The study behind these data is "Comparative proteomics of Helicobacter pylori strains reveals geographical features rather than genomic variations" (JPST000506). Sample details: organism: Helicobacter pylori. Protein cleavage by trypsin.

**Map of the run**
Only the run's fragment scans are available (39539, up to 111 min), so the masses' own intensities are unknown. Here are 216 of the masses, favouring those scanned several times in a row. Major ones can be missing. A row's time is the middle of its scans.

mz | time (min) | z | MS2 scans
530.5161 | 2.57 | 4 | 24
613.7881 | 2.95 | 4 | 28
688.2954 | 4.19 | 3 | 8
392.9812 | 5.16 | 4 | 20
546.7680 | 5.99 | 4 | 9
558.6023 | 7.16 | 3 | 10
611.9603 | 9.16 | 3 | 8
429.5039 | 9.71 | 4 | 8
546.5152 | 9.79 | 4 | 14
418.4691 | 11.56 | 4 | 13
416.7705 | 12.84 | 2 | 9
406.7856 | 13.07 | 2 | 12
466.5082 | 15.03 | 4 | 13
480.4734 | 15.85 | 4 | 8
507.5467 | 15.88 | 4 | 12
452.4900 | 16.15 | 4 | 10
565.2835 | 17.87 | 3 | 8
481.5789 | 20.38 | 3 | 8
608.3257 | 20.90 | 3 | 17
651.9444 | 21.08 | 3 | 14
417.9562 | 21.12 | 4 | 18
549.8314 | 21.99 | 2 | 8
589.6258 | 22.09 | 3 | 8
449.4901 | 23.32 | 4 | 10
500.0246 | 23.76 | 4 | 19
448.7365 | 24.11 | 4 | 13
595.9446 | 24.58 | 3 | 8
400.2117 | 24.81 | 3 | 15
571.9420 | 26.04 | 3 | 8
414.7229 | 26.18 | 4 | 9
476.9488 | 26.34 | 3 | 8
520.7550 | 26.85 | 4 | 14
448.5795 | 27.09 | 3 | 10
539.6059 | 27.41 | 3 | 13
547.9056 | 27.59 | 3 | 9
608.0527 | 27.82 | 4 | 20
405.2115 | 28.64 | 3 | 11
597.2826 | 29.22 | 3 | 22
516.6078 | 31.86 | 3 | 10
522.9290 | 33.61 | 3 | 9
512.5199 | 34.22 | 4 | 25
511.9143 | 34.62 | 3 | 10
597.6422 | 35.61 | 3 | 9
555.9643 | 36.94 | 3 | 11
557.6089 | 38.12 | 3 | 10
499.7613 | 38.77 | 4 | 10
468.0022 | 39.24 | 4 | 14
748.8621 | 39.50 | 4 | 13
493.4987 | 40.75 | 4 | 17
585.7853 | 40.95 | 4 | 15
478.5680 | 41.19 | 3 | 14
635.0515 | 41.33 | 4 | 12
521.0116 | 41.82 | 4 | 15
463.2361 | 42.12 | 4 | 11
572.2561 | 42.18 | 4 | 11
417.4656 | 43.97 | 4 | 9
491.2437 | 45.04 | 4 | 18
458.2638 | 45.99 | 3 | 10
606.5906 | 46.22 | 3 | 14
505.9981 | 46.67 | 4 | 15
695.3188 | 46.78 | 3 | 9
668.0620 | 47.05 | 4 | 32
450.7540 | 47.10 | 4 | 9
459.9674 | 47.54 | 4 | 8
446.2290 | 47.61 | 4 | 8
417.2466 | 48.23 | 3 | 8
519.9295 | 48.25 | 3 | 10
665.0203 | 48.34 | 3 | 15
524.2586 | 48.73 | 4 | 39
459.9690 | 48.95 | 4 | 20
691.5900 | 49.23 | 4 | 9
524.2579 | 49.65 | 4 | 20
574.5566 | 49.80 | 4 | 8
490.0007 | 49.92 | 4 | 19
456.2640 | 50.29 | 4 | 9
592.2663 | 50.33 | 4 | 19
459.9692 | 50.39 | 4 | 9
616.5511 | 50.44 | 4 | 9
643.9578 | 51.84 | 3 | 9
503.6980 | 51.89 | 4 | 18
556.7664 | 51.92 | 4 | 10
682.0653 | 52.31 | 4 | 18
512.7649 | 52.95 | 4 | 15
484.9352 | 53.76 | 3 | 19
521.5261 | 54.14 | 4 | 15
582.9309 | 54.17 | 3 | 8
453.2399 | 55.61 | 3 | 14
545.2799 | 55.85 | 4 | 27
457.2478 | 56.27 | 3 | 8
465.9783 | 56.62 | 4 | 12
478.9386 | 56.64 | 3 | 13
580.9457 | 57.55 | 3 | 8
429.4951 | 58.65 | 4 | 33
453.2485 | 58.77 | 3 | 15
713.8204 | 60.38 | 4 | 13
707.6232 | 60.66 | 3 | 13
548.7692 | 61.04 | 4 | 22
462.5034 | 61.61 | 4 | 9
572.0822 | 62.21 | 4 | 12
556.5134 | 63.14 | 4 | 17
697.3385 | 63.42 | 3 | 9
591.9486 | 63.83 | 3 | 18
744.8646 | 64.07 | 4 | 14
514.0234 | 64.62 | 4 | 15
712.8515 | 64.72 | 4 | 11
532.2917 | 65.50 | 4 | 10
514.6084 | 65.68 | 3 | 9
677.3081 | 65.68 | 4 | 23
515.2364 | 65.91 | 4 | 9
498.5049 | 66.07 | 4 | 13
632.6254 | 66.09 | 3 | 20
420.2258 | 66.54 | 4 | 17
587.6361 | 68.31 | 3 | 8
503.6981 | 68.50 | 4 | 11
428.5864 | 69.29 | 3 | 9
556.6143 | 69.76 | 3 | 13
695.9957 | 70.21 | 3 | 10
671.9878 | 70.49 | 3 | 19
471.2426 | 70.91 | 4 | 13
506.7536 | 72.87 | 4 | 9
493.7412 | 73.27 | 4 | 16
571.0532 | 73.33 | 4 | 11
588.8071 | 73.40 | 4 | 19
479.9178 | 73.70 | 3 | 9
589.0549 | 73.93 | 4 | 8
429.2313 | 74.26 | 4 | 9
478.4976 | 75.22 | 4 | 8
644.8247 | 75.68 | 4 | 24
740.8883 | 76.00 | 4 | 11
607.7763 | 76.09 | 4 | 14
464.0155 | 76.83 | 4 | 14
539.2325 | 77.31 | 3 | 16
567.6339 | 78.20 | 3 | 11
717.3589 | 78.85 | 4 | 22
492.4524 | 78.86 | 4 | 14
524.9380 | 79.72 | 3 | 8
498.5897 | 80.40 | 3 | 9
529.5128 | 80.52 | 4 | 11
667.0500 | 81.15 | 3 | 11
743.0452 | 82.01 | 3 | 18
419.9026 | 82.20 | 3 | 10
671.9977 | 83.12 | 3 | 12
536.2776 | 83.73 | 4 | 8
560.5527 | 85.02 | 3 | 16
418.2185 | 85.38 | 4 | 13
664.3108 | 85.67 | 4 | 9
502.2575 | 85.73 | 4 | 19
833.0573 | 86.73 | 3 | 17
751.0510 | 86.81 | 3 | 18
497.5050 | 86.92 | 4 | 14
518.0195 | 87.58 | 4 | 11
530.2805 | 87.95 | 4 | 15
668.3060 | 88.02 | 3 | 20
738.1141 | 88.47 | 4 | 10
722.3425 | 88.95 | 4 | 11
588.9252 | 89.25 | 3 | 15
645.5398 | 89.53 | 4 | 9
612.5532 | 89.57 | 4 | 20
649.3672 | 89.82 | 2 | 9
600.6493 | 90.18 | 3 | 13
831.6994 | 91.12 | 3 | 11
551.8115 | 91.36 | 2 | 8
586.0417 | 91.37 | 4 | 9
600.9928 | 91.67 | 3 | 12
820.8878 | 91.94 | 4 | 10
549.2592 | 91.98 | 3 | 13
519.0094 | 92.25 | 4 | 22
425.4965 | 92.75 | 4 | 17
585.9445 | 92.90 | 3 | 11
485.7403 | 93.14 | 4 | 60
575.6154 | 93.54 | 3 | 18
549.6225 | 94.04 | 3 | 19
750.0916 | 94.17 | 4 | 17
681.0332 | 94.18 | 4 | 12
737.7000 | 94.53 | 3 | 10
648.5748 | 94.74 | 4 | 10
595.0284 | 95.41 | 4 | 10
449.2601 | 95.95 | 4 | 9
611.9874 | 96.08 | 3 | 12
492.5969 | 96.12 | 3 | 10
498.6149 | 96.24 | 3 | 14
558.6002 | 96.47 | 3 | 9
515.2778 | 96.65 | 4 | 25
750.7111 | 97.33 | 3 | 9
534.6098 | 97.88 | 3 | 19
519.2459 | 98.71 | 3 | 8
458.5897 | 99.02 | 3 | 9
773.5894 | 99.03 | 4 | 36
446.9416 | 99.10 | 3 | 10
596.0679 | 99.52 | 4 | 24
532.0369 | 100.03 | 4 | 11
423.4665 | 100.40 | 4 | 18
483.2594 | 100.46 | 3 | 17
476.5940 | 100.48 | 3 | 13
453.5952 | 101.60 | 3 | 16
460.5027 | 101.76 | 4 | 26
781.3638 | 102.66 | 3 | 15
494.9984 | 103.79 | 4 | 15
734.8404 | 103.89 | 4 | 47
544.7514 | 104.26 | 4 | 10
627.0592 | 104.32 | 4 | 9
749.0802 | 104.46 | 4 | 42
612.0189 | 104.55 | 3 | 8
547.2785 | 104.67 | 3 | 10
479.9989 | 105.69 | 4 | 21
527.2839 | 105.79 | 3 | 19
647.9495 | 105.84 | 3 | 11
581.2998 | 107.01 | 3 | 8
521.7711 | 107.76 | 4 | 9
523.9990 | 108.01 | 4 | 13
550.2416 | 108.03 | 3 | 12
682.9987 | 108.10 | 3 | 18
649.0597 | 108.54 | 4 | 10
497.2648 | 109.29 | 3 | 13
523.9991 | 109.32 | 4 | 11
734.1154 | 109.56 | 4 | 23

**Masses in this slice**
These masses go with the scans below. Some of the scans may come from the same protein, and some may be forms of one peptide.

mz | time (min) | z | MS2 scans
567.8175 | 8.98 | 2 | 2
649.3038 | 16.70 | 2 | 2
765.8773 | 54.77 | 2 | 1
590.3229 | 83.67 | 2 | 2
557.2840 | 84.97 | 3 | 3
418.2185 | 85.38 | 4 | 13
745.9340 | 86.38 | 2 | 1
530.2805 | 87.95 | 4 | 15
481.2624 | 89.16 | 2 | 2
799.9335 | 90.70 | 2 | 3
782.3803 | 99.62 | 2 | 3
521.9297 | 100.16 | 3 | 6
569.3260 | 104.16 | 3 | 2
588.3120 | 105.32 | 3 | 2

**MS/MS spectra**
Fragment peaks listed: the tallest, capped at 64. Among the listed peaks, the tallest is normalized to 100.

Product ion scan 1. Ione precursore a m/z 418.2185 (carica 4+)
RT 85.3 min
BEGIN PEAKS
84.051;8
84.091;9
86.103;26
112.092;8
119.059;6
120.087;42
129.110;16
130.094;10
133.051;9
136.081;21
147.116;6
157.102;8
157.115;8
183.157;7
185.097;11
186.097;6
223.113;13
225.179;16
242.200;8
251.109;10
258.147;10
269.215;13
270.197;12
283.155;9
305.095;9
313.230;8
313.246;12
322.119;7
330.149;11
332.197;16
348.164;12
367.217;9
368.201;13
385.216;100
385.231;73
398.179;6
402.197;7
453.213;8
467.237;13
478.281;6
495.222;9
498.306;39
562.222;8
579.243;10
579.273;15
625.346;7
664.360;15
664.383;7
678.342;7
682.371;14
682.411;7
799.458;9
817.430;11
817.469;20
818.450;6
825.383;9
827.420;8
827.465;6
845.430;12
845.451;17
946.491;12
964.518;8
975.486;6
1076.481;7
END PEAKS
Top candidate: RLDIPSYFVC[+57.0215]SGQK
Probability: 0.99
Protein: a variant or close relative of Small ribosomal subunit protein uS4 (rpsD, Q9ZJT4)
Peak labels:
* 147.116 = y1
* 332.197 = y3
* 579.243 = y5
* 678.342 = y6
* 825.383 = y7
* 270.197 = b2
* 385.216 = b3
* 498.306 = b4
* 682.371 = b6
* 845.451 = b7
* 258.147 = y2-NH3
* 402.197 = y4-NH3
* 562.222 = y5-NH3
* 367.217 = b3-H2O
* 368.201 = b3-NH3
* 664.383 = b6-H2O
* 827.420 = b7-H2O
* 975.486 = b8-NH3
* 129.110 = a1
* 242.200 = a2
* 817.469 = a7
* 305.095 = internal-C[+57.0215]SG
* 398.179 = internal-SYF
* 495.222 = internal-PSYF

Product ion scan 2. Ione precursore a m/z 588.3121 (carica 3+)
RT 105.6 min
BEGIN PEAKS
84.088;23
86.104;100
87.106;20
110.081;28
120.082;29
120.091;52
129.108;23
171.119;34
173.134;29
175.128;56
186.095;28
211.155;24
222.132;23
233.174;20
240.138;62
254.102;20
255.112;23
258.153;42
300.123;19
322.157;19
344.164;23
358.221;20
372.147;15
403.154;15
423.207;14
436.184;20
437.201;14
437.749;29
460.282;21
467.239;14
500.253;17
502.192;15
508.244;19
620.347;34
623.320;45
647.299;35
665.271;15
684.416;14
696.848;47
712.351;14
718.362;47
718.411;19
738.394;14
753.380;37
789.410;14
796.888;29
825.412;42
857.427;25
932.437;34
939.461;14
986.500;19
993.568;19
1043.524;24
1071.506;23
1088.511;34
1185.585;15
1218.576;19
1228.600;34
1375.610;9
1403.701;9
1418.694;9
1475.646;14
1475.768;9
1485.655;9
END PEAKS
Top candidate: LGSLFGQGERPLFADR
Probability: 0.99
Protein: Flagellar L-ring protein (flgH, O25092)
Peak labels:
* 508.244 = y4
* 718.411 = y6
* 437.749 = y7++
* 623.320 = y11++
* 696.848 = y12++
* 753.380 = y13++
* 796.888 = y14++
* 825.412 = y15++
* 171.119 = b2
* 258.153 = b3
* 344.164 = y3-NH3
* 986.500 = y8-NH3
* 1043.524 = y9-NH3
* 1228.600 = y11-NH3
* 240.138 = b3-H2O
* 372.147 = internal-GQGE
* 120.082 = Imm-F

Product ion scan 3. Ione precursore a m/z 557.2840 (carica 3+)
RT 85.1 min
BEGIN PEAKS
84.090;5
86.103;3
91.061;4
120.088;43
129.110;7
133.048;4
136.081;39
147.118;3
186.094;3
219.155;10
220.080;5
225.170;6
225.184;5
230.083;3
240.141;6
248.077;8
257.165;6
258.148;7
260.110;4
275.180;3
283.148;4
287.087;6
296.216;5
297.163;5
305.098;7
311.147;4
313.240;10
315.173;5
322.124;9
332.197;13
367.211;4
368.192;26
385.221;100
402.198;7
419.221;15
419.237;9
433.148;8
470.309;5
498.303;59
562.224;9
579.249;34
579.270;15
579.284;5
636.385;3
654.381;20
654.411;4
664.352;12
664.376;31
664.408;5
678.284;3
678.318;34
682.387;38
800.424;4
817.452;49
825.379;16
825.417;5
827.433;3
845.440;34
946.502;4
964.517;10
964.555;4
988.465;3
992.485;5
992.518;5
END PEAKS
The same neutral mass as scan 1, in a different charge state and at about the same time. Shared peaks include scan 1's b3, b4, b6, b7, y1, y3, y5 and y7.
Top candidate: RLDIPSYFVC[+57.0215]SGQK
Probability: 0.99
Protein: a variant or close relative of Small ribosomal subunit protein uS4 (rpsD, Q9ZJT4)
Peak labels:
* 147.118 = y1
* 275.180 = y2
* 332.197 = y3
* 419.221 = y4
* 579.249 = y5
* 678.318 = y6
* 825.379 = y7
* 988.465 = y8
* 385.221 = b3
* 498.303 = b4
* 682.387 = b6
* 845.440 = b7
* 992.518 = b8
* 257.165 = y2-H2O
* 258.148 = y2-NH3
* 315.173 = y3-NH3
* 402.198 = y4-NH3
* 562.224 = y5-NH3
* 367.211 = b3-H2O
* 368.192 = b3-NH3
* 664.376 = b6-H2O
* 827.433 = b7-H2O
* 129.110 = a1
* 470.309 = a4
* 817.452 = a7
* 964.517 = a8
* 260.110 = internal-VC[+57.0215]
* 433.148 = internal-C[+57.0215]SGQ

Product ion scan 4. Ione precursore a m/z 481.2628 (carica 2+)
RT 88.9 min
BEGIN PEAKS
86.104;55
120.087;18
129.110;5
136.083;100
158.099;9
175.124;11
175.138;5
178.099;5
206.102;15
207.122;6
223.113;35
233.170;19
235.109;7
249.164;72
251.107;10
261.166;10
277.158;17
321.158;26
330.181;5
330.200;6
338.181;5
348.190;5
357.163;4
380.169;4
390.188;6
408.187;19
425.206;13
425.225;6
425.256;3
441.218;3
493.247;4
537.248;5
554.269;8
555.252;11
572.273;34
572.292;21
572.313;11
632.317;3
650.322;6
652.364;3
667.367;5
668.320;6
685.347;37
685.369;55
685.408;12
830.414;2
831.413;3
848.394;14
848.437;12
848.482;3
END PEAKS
Top candidate: LYLFSYR
Probability: 0.99
Protein: NADPH-dependent 7-cyano-7-deazaguanine reductase (queF, O25959)
Peak labels:
* 175.124 = y1
* 338.181 = y2
* 425.206 = y3
* 572.292 = y4
* 685.369 = y5
* 848.437 = y6
* 277.158 = b2
* 158.099 = y1-NH3
* 321.158 = y2-NH3
* 408.187 = y3-NH3
* 554.269 = y4-H2O
* 555.252 = y4-NH3
* 667.367 = y5-H2O
* 668.320 = y5-NH3
* 830.414 = y6-H2O
* 831.413 = y6-NH3
* 249.164 = a2
* 330.181 = internal-LFS-H2O
* 348.190 = internal-LFS

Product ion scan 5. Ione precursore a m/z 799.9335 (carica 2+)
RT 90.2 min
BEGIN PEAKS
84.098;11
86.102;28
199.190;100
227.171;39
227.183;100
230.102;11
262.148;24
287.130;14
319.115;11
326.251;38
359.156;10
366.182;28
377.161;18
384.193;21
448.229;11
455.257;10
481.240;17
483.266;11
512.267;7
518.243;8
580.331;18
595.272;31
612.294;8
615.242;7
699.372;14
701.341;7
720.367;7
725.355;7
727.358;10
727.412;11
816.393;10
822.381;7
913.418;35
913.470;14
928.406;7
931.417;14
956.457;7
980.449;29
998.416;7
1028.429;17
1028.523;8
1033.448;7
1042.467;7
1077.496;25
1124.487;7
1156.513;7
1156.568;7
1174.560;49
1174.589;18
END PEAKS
Top candidate: IIVVPPGTQVFADDK
Probability: 0.99
Protein: GTPase Obg (obgE, A0A7K1NYP9)
Peak labels:
* 377.161 = y3
* 595.272 = y5
* 822.381 = y7
* 980.449 = y9
* 1077.496 = y10
* 1174.560 = y11
* 227.171 = b2
* 326.251 = b3
* 359.156 = y3-H2O
* 1156.568 = y11-H2O
* 287.130 = internal-GTQ
* 481.240 = internal-PPGTQ

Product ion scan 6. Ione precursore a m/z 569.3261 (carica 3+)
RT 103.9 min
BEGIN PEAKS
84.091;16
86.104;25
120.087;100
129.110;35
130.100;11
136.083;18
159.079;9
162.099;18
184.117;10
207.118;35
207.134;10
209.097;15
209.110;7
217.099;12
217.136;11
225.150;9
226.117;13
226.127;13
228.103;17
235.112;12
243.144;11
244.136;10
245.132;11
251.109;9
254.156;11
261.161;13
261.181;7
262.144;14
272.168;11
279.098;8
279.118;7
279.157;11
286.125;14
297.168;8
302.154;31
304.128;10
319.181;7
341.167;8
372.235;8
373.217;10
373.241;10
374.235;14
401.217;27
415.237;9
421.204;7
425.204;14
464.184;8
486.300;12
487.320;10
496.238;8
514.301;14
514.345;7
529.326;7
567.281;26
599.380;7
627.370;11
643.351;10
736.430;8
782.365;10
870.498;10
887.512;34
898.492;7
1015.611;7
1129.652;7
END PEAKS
Top candidate: FSSALANKPFGVLLNK
Probability: 0.90
Protein: a variant or close relative of GTPase Obg (obgE, A0A7K1NYP9)
Peak labels:
* 261.161 = y2
* 374.235 = y3
* 487.320 = y4
* 887.512 = y8
* 1015.611 = y9
* 1129.652 = y10
* 736.430 = y14++
* 235.112 = b2
* 243.144 = y2-H2O
* 244.136 = y2-NH3
* 870.498 = y8-NH3
* 217.099 = b2-H2O
* 304.128 = b3-H2O
* 401.217 = b8-H2O++
* 898.492 = b9-H2O
* 207.118 = a2
* 373.217 = internal-KPF
* 514.301 = internal-PFGVL

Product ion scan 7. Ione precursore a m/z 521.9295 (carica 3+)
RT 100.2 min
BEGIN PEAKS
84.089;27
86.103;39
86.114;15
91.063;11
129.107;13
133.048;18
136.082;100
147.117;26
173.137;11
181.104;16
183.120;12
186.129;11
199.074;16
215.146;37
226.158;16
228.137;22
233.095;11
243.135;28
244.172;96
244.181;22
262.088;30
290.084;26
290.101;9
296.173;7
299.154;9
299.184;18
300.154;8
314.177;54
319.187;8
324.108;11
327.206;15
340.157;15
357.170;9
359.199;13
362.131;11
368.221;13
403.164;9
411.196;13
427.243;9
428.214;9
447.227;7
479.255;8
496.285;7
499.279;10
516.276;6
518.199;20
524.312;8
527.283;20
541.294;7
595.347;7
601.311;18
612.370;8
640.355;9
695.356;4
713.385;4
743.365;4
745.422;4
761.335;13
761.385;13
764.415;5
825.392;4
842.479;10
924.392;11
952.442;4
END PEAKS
Top candidate: LEALNVYC[+57.0215]EIDPK
Probability: 0.99
Protein: a variant or close relative of Glutamine--fructose-6-phosphate aminotransferase [isomerizing] (glmS, Q9ZJ94)
Peak labels:
* 147.117 = y1
* 244.172 = y2
* 359.199 = y3
* 601.311 = y5
* 761.335 = y6
* 924.392 = y7
* 243.135 = b2
* 314.177 = b3
* 427.243 = b4
* 541.294 = b5
* 640.355 = b6
* 226.158 = y2-H2O
* 228.137 = y4-NH3++
* 743.365 = y6-H2O
* 215.146 = a2
* 612.370 = a6
* 403.164 = internal-C[+57.0215]EI
* 428.214 = internal-EALN

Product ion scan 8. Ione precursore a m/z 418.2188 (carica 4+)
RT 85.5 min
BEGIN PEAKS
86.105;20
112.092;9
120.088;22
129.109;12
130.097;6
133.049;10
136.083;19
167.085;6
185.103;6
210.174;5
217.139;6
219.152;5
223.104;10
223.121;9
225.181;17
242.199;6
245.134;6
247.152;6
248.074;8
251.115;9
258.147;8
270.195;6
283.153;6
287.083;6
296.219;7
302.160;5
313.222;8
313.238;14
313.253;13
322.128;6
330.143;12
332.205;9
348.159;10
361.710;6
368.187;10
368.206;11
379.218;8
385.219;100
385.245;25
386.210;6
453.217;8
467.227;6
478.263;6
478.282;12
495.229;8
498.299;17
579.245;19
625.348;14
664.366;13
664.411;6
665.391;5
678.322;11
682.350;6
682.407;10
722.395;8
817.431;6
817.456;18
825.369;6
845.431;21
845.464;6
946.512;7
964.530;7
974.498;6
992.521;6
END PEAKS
Same precursor as scan 1 and at about the same time. Recurring here: that scan's b2, b3, b4, b7, y3, y5 and y7.
Top candidate: RLDIPSYFVC[+57.0215]SGQK
Probability: 0.99
Protein: a variant or close relative of Small ribosomal subunit protein uS4 (rpsD, Q9ZJT4)
Peak labels:
* 332.205 = y3
* 579.245 = y5
* 678.322 = y6
* 825.369 = y7
* 270.195 = b2
* 385.219 = b3
* 498.299 = b4
* 682.407 = b6
* 845.464 = b7
* 992.521 = b8
* 258.147 = y2-NH3
* 368.187 = b3-NH3
* 664.366 = b6-H2O
* 974.498 = b8-H2O
* 129.109 = a1
* 242.199 = a2
* 817.456 = a7
* 964.530 = a8
* 330.143 = internal-PSY-H2O
* 348.159 = internal-PSY
* 495.229 = internal-PSYF

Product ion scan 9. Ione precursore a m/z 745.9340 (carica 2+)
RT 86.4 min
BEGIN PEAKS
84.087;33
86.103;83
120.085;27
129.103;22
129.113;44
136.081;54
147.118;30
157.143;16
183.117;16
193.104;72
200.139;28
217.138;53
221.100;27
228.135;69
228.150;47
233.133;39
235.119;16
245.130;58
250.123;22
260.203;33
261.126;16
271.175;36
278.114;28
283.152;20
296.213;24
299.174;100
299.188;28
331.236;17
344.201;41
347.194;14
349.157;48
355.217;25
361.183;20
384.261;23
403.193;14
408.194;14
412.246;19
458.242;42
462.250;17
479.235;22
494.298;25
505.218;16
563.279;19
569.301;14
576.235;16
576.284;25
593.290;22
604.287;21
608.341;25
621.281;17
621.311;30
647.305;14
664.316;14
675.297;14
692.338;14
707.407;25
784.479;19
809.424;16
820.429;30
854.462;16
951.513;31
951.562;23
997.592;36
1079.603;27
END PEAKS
Top candidate: GGIAIKPFVNYAIK
Probability: 0.99
Protein: NADPH-dependent 7-cyano-7-deazaguanine reductase (queF, O25959)
Peak labels:
* 147.118 = y1
* 260.203 = y2
* 331.236 = y3
* 494.298 = y4
* 608.341 = y5
* 707.407 = y6
* 854.462 = y7
* 951.513 = y8
* 1079.603 = y9
* 228.135 = b3
* 299.174 = b4
* 412.246 = b5
* 784.479 = b8
* 997.592 = b10
* 129.103 = y1-H2O
* 200.139 = a3
* 271.175 = a4
* 384.261 = a5
* 344.201 = internal-PFV
* 349.157 = internal-NYA
* 361.183 = internal-FVN
* 458.242 = internal-PFVN
* 621.311 = internal-PFVNY
* 692.338 = internal-PFVNYA

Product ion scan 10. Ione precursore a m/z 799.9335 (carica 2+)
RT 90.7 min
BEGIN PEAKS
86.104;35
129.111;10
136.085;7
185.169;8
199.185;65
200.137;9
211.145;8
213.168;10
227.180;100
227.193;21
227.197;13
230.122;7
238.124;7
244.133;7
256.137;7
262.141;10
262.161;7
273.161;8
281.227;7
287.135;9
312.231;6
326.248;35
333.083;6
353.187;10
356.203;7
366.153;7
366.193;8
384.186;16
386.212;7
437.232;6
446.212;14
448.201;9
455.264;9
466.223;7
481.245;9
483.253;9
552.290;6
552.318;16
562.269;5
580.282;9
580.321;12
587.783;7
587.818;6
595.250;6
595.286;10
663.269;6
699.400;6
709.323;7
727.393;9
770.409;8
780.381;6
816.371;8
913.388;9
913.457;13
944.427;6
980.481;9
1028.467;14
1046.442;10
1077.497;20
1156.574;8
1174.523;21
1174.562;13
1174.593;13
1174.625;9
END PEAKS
The same precursor as scan 5. Recurring here: that scan's b3, y5, y10 and y11.
Top candidate: IIVVPPGTQVFADDK
Probability: 0.99
Protein: GTPase Obg (obgE, A0A7K1NYP9)
Peak labels:
* 262.141 = y2
* 448.201 = y4
* 595.286 = y5
* 980.481 = y9
* 1077.497 = y10
* 1174.562 = y11
* 587.783 = y11++
* 227.180 = b2
* 326.248 = b3
* 244.133 = y2-H2O
* 1156.574 = y11-H2O
* 199.185 = a2
* 287.135 = internal-GTQ
* 312.231 = internal-IVV
* 353.187 = internal-PPGT
* 384.186 = internal-PGTQ
* 481.245 = internal-PPGTQ
* 483.253 = internal-PGTQV

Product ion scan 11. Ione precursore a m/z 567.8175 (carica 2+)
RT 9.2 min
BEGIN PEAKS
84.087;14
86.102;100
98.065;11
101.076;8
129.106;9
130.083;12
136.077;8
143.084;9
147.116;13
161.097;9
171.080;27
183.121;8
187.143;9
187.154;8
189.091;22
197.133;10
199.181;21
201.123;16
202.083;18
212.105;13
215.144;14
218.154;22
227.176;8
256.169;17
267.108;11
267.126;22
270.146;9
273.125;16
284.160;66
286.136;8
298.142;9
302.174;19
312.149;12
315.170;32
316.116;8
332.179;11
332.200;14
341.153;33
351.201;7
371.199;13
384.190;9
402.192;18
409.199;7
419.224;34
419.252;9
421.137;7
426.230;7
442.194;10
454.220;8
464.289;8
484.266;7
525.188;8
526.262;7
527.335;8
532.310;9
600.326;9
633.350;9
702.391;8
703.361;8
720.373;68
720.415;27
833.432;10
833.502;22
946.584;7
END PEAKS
Top candidate: STLISTISNAK
Probability: 0.99
Protein: GTPase Obg (obgE, A0A7K1NYP9)
Peak labels:
* 147.116 = y1
* 218.154 = y2
* 332.200 = y3
* 419.224 = y4
* 532.310 = y5
* 633.350 = y6
* 720.373 = y7
* 833.502 = y8
* 946.584 = y9
* 189.091 = b2
* 302.174 = b3
* 129.106 = y1-H2O
* 130.083 = y1-NH3
* 201.123 = y2-NH3
* 315.170 = y3-NH3
* 402.192 = y4-NH3
* 702.391 = y7-H2O
* 703.361 = y7-NH3
* 171.080 = b2-H2O
* 284.160 = b3-H2O
* 484.266 = b5-H2O
* 161.097 = a2
* 197.133 = internal-TL-H2O
* 199.181 = internal-LI-CO
* 202.083 = internal-SN
* 215.144 = internal-TL
* 227.176 = internal-LI
* 273.125 = internal-SNA

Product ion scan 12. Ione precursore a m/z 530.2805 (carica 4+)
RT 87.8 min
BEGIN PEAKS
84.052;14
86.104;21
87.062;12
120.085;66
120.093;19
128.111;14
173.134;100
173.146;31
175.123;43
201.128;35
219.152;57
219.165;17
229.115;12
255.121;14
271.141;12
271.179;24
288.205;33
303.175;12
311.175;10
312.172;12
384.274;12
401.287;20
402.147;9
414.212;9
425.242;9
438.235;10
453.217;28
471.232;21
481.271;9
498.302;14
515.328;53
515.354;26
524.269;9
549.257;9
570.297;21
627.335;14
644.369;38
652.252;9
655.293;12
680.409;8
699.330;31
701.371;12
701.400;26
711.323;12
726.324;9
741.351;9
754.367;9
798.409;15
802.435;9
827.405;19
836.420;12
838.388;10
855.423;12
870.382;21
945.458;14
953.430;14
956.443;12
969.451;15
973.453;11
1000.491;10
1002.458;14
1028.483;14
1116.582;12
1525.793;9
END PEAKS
Top candidate: SIFVEANRLDGNTGENLIR
Probability: 0.99
Protein: Small ribosomal subunit protein uS4 (rpsD, Q9ZJT4)
Peak labels:
* 175.123 = y1
* 288.205 = y2
* 401.287 = y3
* 515.328 = y4
* 644.369 = y5
* 701.400 = y6
* 802.435 = y7
* 836.420 = y15++
* 201.128 = b2
* 271.179 = y2-NH3
* 384.274 = y3-NH3
* 498.302 = y4-NH3
* 627.335 = y5-NH3
* 956.443 = y9-NH3
* 1525.793 = y14-NH3
* 827.405 = y15-H2O++
* 173.134 = a2
* 471.232 = internal-EANR

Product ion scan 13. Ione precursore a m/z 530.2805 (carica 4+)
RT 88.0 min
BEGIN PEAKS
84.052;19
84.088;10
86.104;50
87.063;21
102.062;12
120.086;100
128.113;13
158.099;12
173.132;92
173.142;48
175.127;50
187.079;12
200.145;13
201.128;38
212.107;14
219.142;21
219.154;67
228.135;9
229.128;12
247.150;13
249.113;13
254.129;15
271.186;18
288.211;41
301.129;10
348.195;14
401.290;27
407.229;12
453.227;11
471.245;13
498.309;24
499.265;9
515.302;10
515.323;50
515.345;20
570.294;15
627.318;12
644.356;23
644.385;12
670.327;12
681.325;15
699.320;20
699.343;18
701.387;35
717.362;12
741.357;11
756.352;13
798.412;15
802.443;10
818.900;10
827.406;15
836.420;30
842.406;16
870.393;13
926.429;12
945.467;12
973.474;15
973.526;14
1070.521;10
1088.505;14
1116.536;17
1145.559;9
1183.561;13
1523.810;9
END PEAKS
The same precursor as scan 12 and at about the same time. The peaks in common include scan 12's b2, y2, y3, y4, y6, y7 and y15++.
Top candidate: SIFVEANRLDGNTGENLIR
Probability: 0.99
Protein: Small ribosomal subunit protein uS4 (rpsD, Q9ZJT4)
Peak labels:
* 288.211 = y2
* 401.290 = y3
* 515.323 = y4
* 644.385 = y5
* 701.387 = y6
* 802.443 = y7
* 973.526 = y9
* 1088.505 = y10
* 453.227 = y12+++
* 836.420 = y15++
* 201.128 = b2
* 348.195 = b3
* 1145.559 = b10
* 271.186 = y2-NH3
* 498.309 = y4-NH3
* 1070.521 = y10-H2O
* 1183.561 = y11-H2O
* 827.406 = y15-H2O++
* 173.132 = a2
* 499.265 = internal-NRLD

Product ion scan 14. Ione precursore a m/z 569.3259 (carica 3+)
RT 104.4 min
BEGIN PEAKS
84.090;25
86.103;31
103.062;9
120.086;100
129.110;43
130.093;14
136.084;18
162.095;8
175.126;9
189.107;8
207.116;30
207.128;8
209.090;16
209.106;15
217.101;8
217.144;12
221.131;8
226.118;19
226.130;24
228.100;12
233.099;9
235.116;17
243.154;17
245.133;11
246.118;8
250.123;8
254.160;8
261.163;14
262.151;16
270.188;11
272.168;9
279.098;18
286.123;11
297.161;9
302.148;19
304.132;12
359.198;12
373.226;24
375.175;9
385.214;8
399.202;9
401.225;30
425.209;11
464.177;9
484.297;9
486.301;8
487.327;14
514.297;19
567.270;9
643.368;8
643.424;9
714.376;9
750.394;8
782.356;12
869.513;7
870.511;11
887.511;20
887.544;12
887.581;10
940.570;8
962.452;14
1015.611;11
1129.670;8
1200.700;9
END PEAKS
The same precursor as scan 6. Recurring here: scan 6's b2, y2, y4, y9 and y10.
Top candidate: FSSALANKPFGVLLNK
Probability: 0.99
Protein: a variant or close relative of GTPase Obg (obgE, A0A7K1NYP9)
Peak labels:
* 261.163 = y2
* 487.327 = y4
* 643.424 = y6
* 887.544 = y8
* 1015.611 = y9
* 1129.670 = y10
* 1200.700 = y11
* 235.116 = b2
* 870.511 = y8-NH3
* 217.101 = b2-H2O
* 304.132 = b3-H2O
* 375.175 = b4-H2O
* 401.225 = b8-H2O++
* 120.086 = a1
* 207.116 = a2
* 270.188 = internal-GVL
* 302.148 = internal-PFG
* 359.198 = internal-SSAL
* 373.226 = internal-KPF

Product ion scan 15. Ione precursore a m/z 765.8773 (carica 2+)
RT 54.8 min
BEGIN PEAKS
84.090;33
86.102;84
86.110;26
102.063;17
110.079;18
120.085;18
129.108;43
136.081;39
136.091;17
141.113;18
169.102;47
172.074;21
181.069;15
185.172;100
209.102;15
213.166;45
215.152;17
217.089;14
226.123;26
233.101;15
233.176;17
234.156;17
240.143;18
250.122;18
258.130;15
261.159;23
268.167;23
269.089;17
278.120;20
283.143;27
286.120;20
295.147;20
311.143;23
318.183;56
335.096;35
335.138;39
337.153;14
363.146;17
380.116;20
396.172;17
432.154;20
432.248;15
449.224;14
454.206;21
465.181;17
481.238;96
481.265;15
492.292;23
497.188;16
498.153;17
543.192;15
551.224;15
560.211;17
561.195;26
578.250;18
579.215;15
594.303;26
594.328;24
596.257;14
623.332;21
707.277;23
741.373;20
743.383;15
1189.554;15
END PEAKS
Top candidate: VLENGNYFIYGNK
Probability: 0.99
Protein: Flagellar L-ring protein (flgH, O25092)
Peak labels:
* 261.159 = y2
* 318.183 = y3
* 481.238 = y4
* 594.328 = y5
* 741.373 = y6
* 1189.554 = y10
* 213.166 = b2
* 185.172 = a2
* 286.120 = internal-NGN
* 335.138 = internal-GNY

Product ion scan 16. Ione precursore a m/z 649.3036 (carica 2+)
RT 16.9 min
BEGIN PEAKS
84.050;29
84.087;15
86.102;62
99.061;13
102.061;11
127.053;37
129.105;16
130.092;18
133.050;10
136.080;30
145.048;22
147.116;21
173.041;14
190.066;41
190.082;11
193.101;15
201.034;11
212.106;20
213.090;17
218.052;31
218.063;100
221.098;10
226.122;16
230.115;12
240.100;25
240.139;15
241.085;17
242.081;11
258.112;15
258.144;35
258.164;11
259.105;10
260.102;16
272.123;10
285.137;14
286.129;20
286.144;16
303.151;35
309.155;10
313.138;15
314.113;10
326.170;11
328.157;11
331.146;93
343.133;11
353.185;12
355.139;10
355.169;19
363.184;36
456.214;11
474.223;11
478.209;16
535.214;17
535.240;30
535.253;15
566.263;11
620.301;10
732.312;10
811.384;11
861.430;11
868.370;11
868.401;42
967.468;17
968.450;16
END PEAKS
Top candidate: C[+57.0215]GIVGYIGDSEK
Probability: 0.99
Protein: Glutamine--fructose-6-phosphate aminotransferase [isomerizing] (glmS, Q9ZJ94)
Peak labels:
* 147.116 = y1
* 363.184 = y3
* 478.209 = y4
* 535.240 = y5
* 811.384 = y7
* 868.401 = y8
* 967.468 = y9
* 218.063 = b2
* 331.146 = b3
* 129.105 = y1-H2O
* 258.144 = y2-H2O
* 313.138 = b3-H2O
* 190.066 = a2
* 303.151 = a3
* 286.144 = internal-IGD

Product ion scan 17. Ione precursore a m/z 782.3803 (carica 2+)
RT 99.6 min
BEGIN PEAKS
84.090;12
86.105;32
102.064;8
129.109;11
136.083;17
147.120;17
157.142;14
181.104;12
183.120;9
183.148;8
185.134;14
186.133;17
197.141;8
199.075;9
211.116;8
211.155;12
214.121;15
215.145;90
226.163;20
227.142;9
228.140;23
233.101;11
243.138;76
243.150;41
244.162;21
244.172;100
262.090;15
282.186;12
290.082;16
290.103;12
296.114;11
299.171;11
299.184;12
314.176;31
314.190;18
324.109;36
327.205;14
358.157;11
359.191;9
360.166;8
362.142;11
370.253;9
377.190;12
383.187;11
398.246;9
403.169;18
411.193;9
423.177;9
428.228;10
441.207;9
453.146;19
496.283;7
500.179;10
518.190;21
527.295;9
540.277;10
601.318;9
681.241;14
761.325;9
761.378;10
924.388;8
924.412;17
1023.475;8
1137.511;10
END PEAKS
Same neutral mass as scan 7, in a different charge state. The peaks in common include that scan's b2, b3, y3, y5, y6 and y7.
Top candidate: LEALNVYC[+57.0215]EIDPK
Probability: 0.99
Protein: a variant or close relative of Glutamine--fructose-6-phosphate aminotransferase [isomerizing] (glmS, Q9ZJ94)
Peak labels:
* 244.162 = y2
* 359.191 = y3
* 601.318 = y5
* 761.325 = y6
* 924.412 = y7
* 1023.475 = y8
* 1137.511 = y9
* 243.138 = b2
* 314.176 = b3
* 227.142 = y2-NH3
* 215.145 = a2
* 299.171 = internal-ALN
* 327.205 = internal-LNV
* 358.157 = internal-EID
* 403.169 = internal-C[+57.0215]EI
* 453.146 = internal-YC[+57.0215]E
* 518.190 = internal-C[+57.0215]EID

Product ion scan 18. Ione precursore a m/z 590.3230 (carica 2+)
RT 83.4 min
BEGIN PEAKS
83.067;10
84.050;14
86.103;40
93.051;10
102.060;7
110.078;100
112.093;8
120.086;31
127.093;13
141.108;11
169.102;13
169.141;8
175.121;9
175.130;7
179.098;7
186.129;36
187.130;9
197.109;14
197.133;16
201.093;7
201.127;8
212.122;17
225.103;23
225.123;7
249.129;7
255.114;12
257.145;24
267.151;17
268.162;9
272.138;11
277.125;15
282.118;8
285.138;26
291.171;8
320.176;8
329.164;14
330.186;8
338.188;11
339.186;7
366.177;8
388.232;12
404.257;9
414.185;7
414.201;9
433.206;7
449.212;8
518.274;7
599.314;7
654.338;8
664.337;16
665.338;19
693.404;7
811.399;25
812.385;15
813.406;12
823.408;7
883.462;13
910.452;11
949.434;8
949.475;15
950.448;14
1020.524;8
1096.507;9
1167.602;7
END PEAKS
Top candidate: TRAILASEYR
Probability: 0.60
Protein: a variant or close relative of Glutamine--fructose-6-phosphate aminotransferase [isomerizing] (glmS, Q9ZJ94), if the peptide is right
Peak labels:
* 175.121 = y1
* 338.188 = y2
* 320.176 = y2-H2O
* 449.212 = y3-H2O

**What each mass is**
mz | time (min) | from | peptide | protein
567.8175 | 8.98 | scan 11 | STLISTISNAK | obgE
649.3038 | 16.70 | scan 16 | C[+57.0215]GIVGYIGDSEK | glmS
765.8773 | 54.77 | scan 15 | VLENGNYFIYGNK | flgH
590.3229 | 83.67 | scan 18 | TRAILASEYR (uncertain) | a variant or close relative of glmS, if the peptide is right
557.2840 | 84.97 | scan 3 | RLDIPSYFVC[+57.0215]SGQK | a variant or close relative of rpsD
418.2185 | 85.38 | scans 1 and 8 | RLDIPSYFVC[+57.0215]SGQK | a variant or close relative of rpsD
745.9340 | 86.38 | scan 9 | GGIAIKPFVNYAIK | queF
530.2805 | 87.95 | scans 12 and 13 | SIFVEANRLDGNTGENLIR | rpsD
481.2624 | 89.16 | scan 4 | LYLFSYR | queF
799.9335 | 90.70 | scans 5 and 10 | IIVVPPGTQVFADDK | obgE
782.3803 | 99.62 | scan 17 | LEALNVYC[+57.0215]EIDPK | a variant or close relative of glmS
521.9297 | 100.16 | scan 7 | LEALNVYC[+57.0215]EIDPK | a variant or close relative of glmS
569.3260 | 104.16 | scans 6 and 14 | FSSALANKPFGVLLNK | a variant or close relative of obgE
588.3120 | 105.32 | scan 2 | LGSLFGQGERPLFADR | flgH

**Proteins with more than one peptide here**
- Scans 1, 3, 8, 12 and 13: 2 peptides of Small ribosomal subunit protein uS4 (rpsD, Q9ZJT4) or of its close relatives.
- Scans 2 and 15: 2 peptides of Flagellar L-ring protein (flgH, O25092). These scans cover residues 49-64 and 160-172 of its 237 residues.
- Scans 4 and 9: 2 peptides of NADPH-dependent 7-cyano-7-deazaguanine reductase (queF, O25959). These scans cover residues 79-85 and 121-134 of its 148 residues.
- Scans 5, 6, 10, 11 and 14: 3 peptides of GTPase Obg (obgE, A0A7K1NYP9) or of its close relatives.
- Scans 7, 16 and 17: 2 peptides of Glutamine--fructose-6-phosphate aminotransferase [isomerizing] (glmS, Q9ZJ94) or of its close relatives. Scan 18 may belong here too.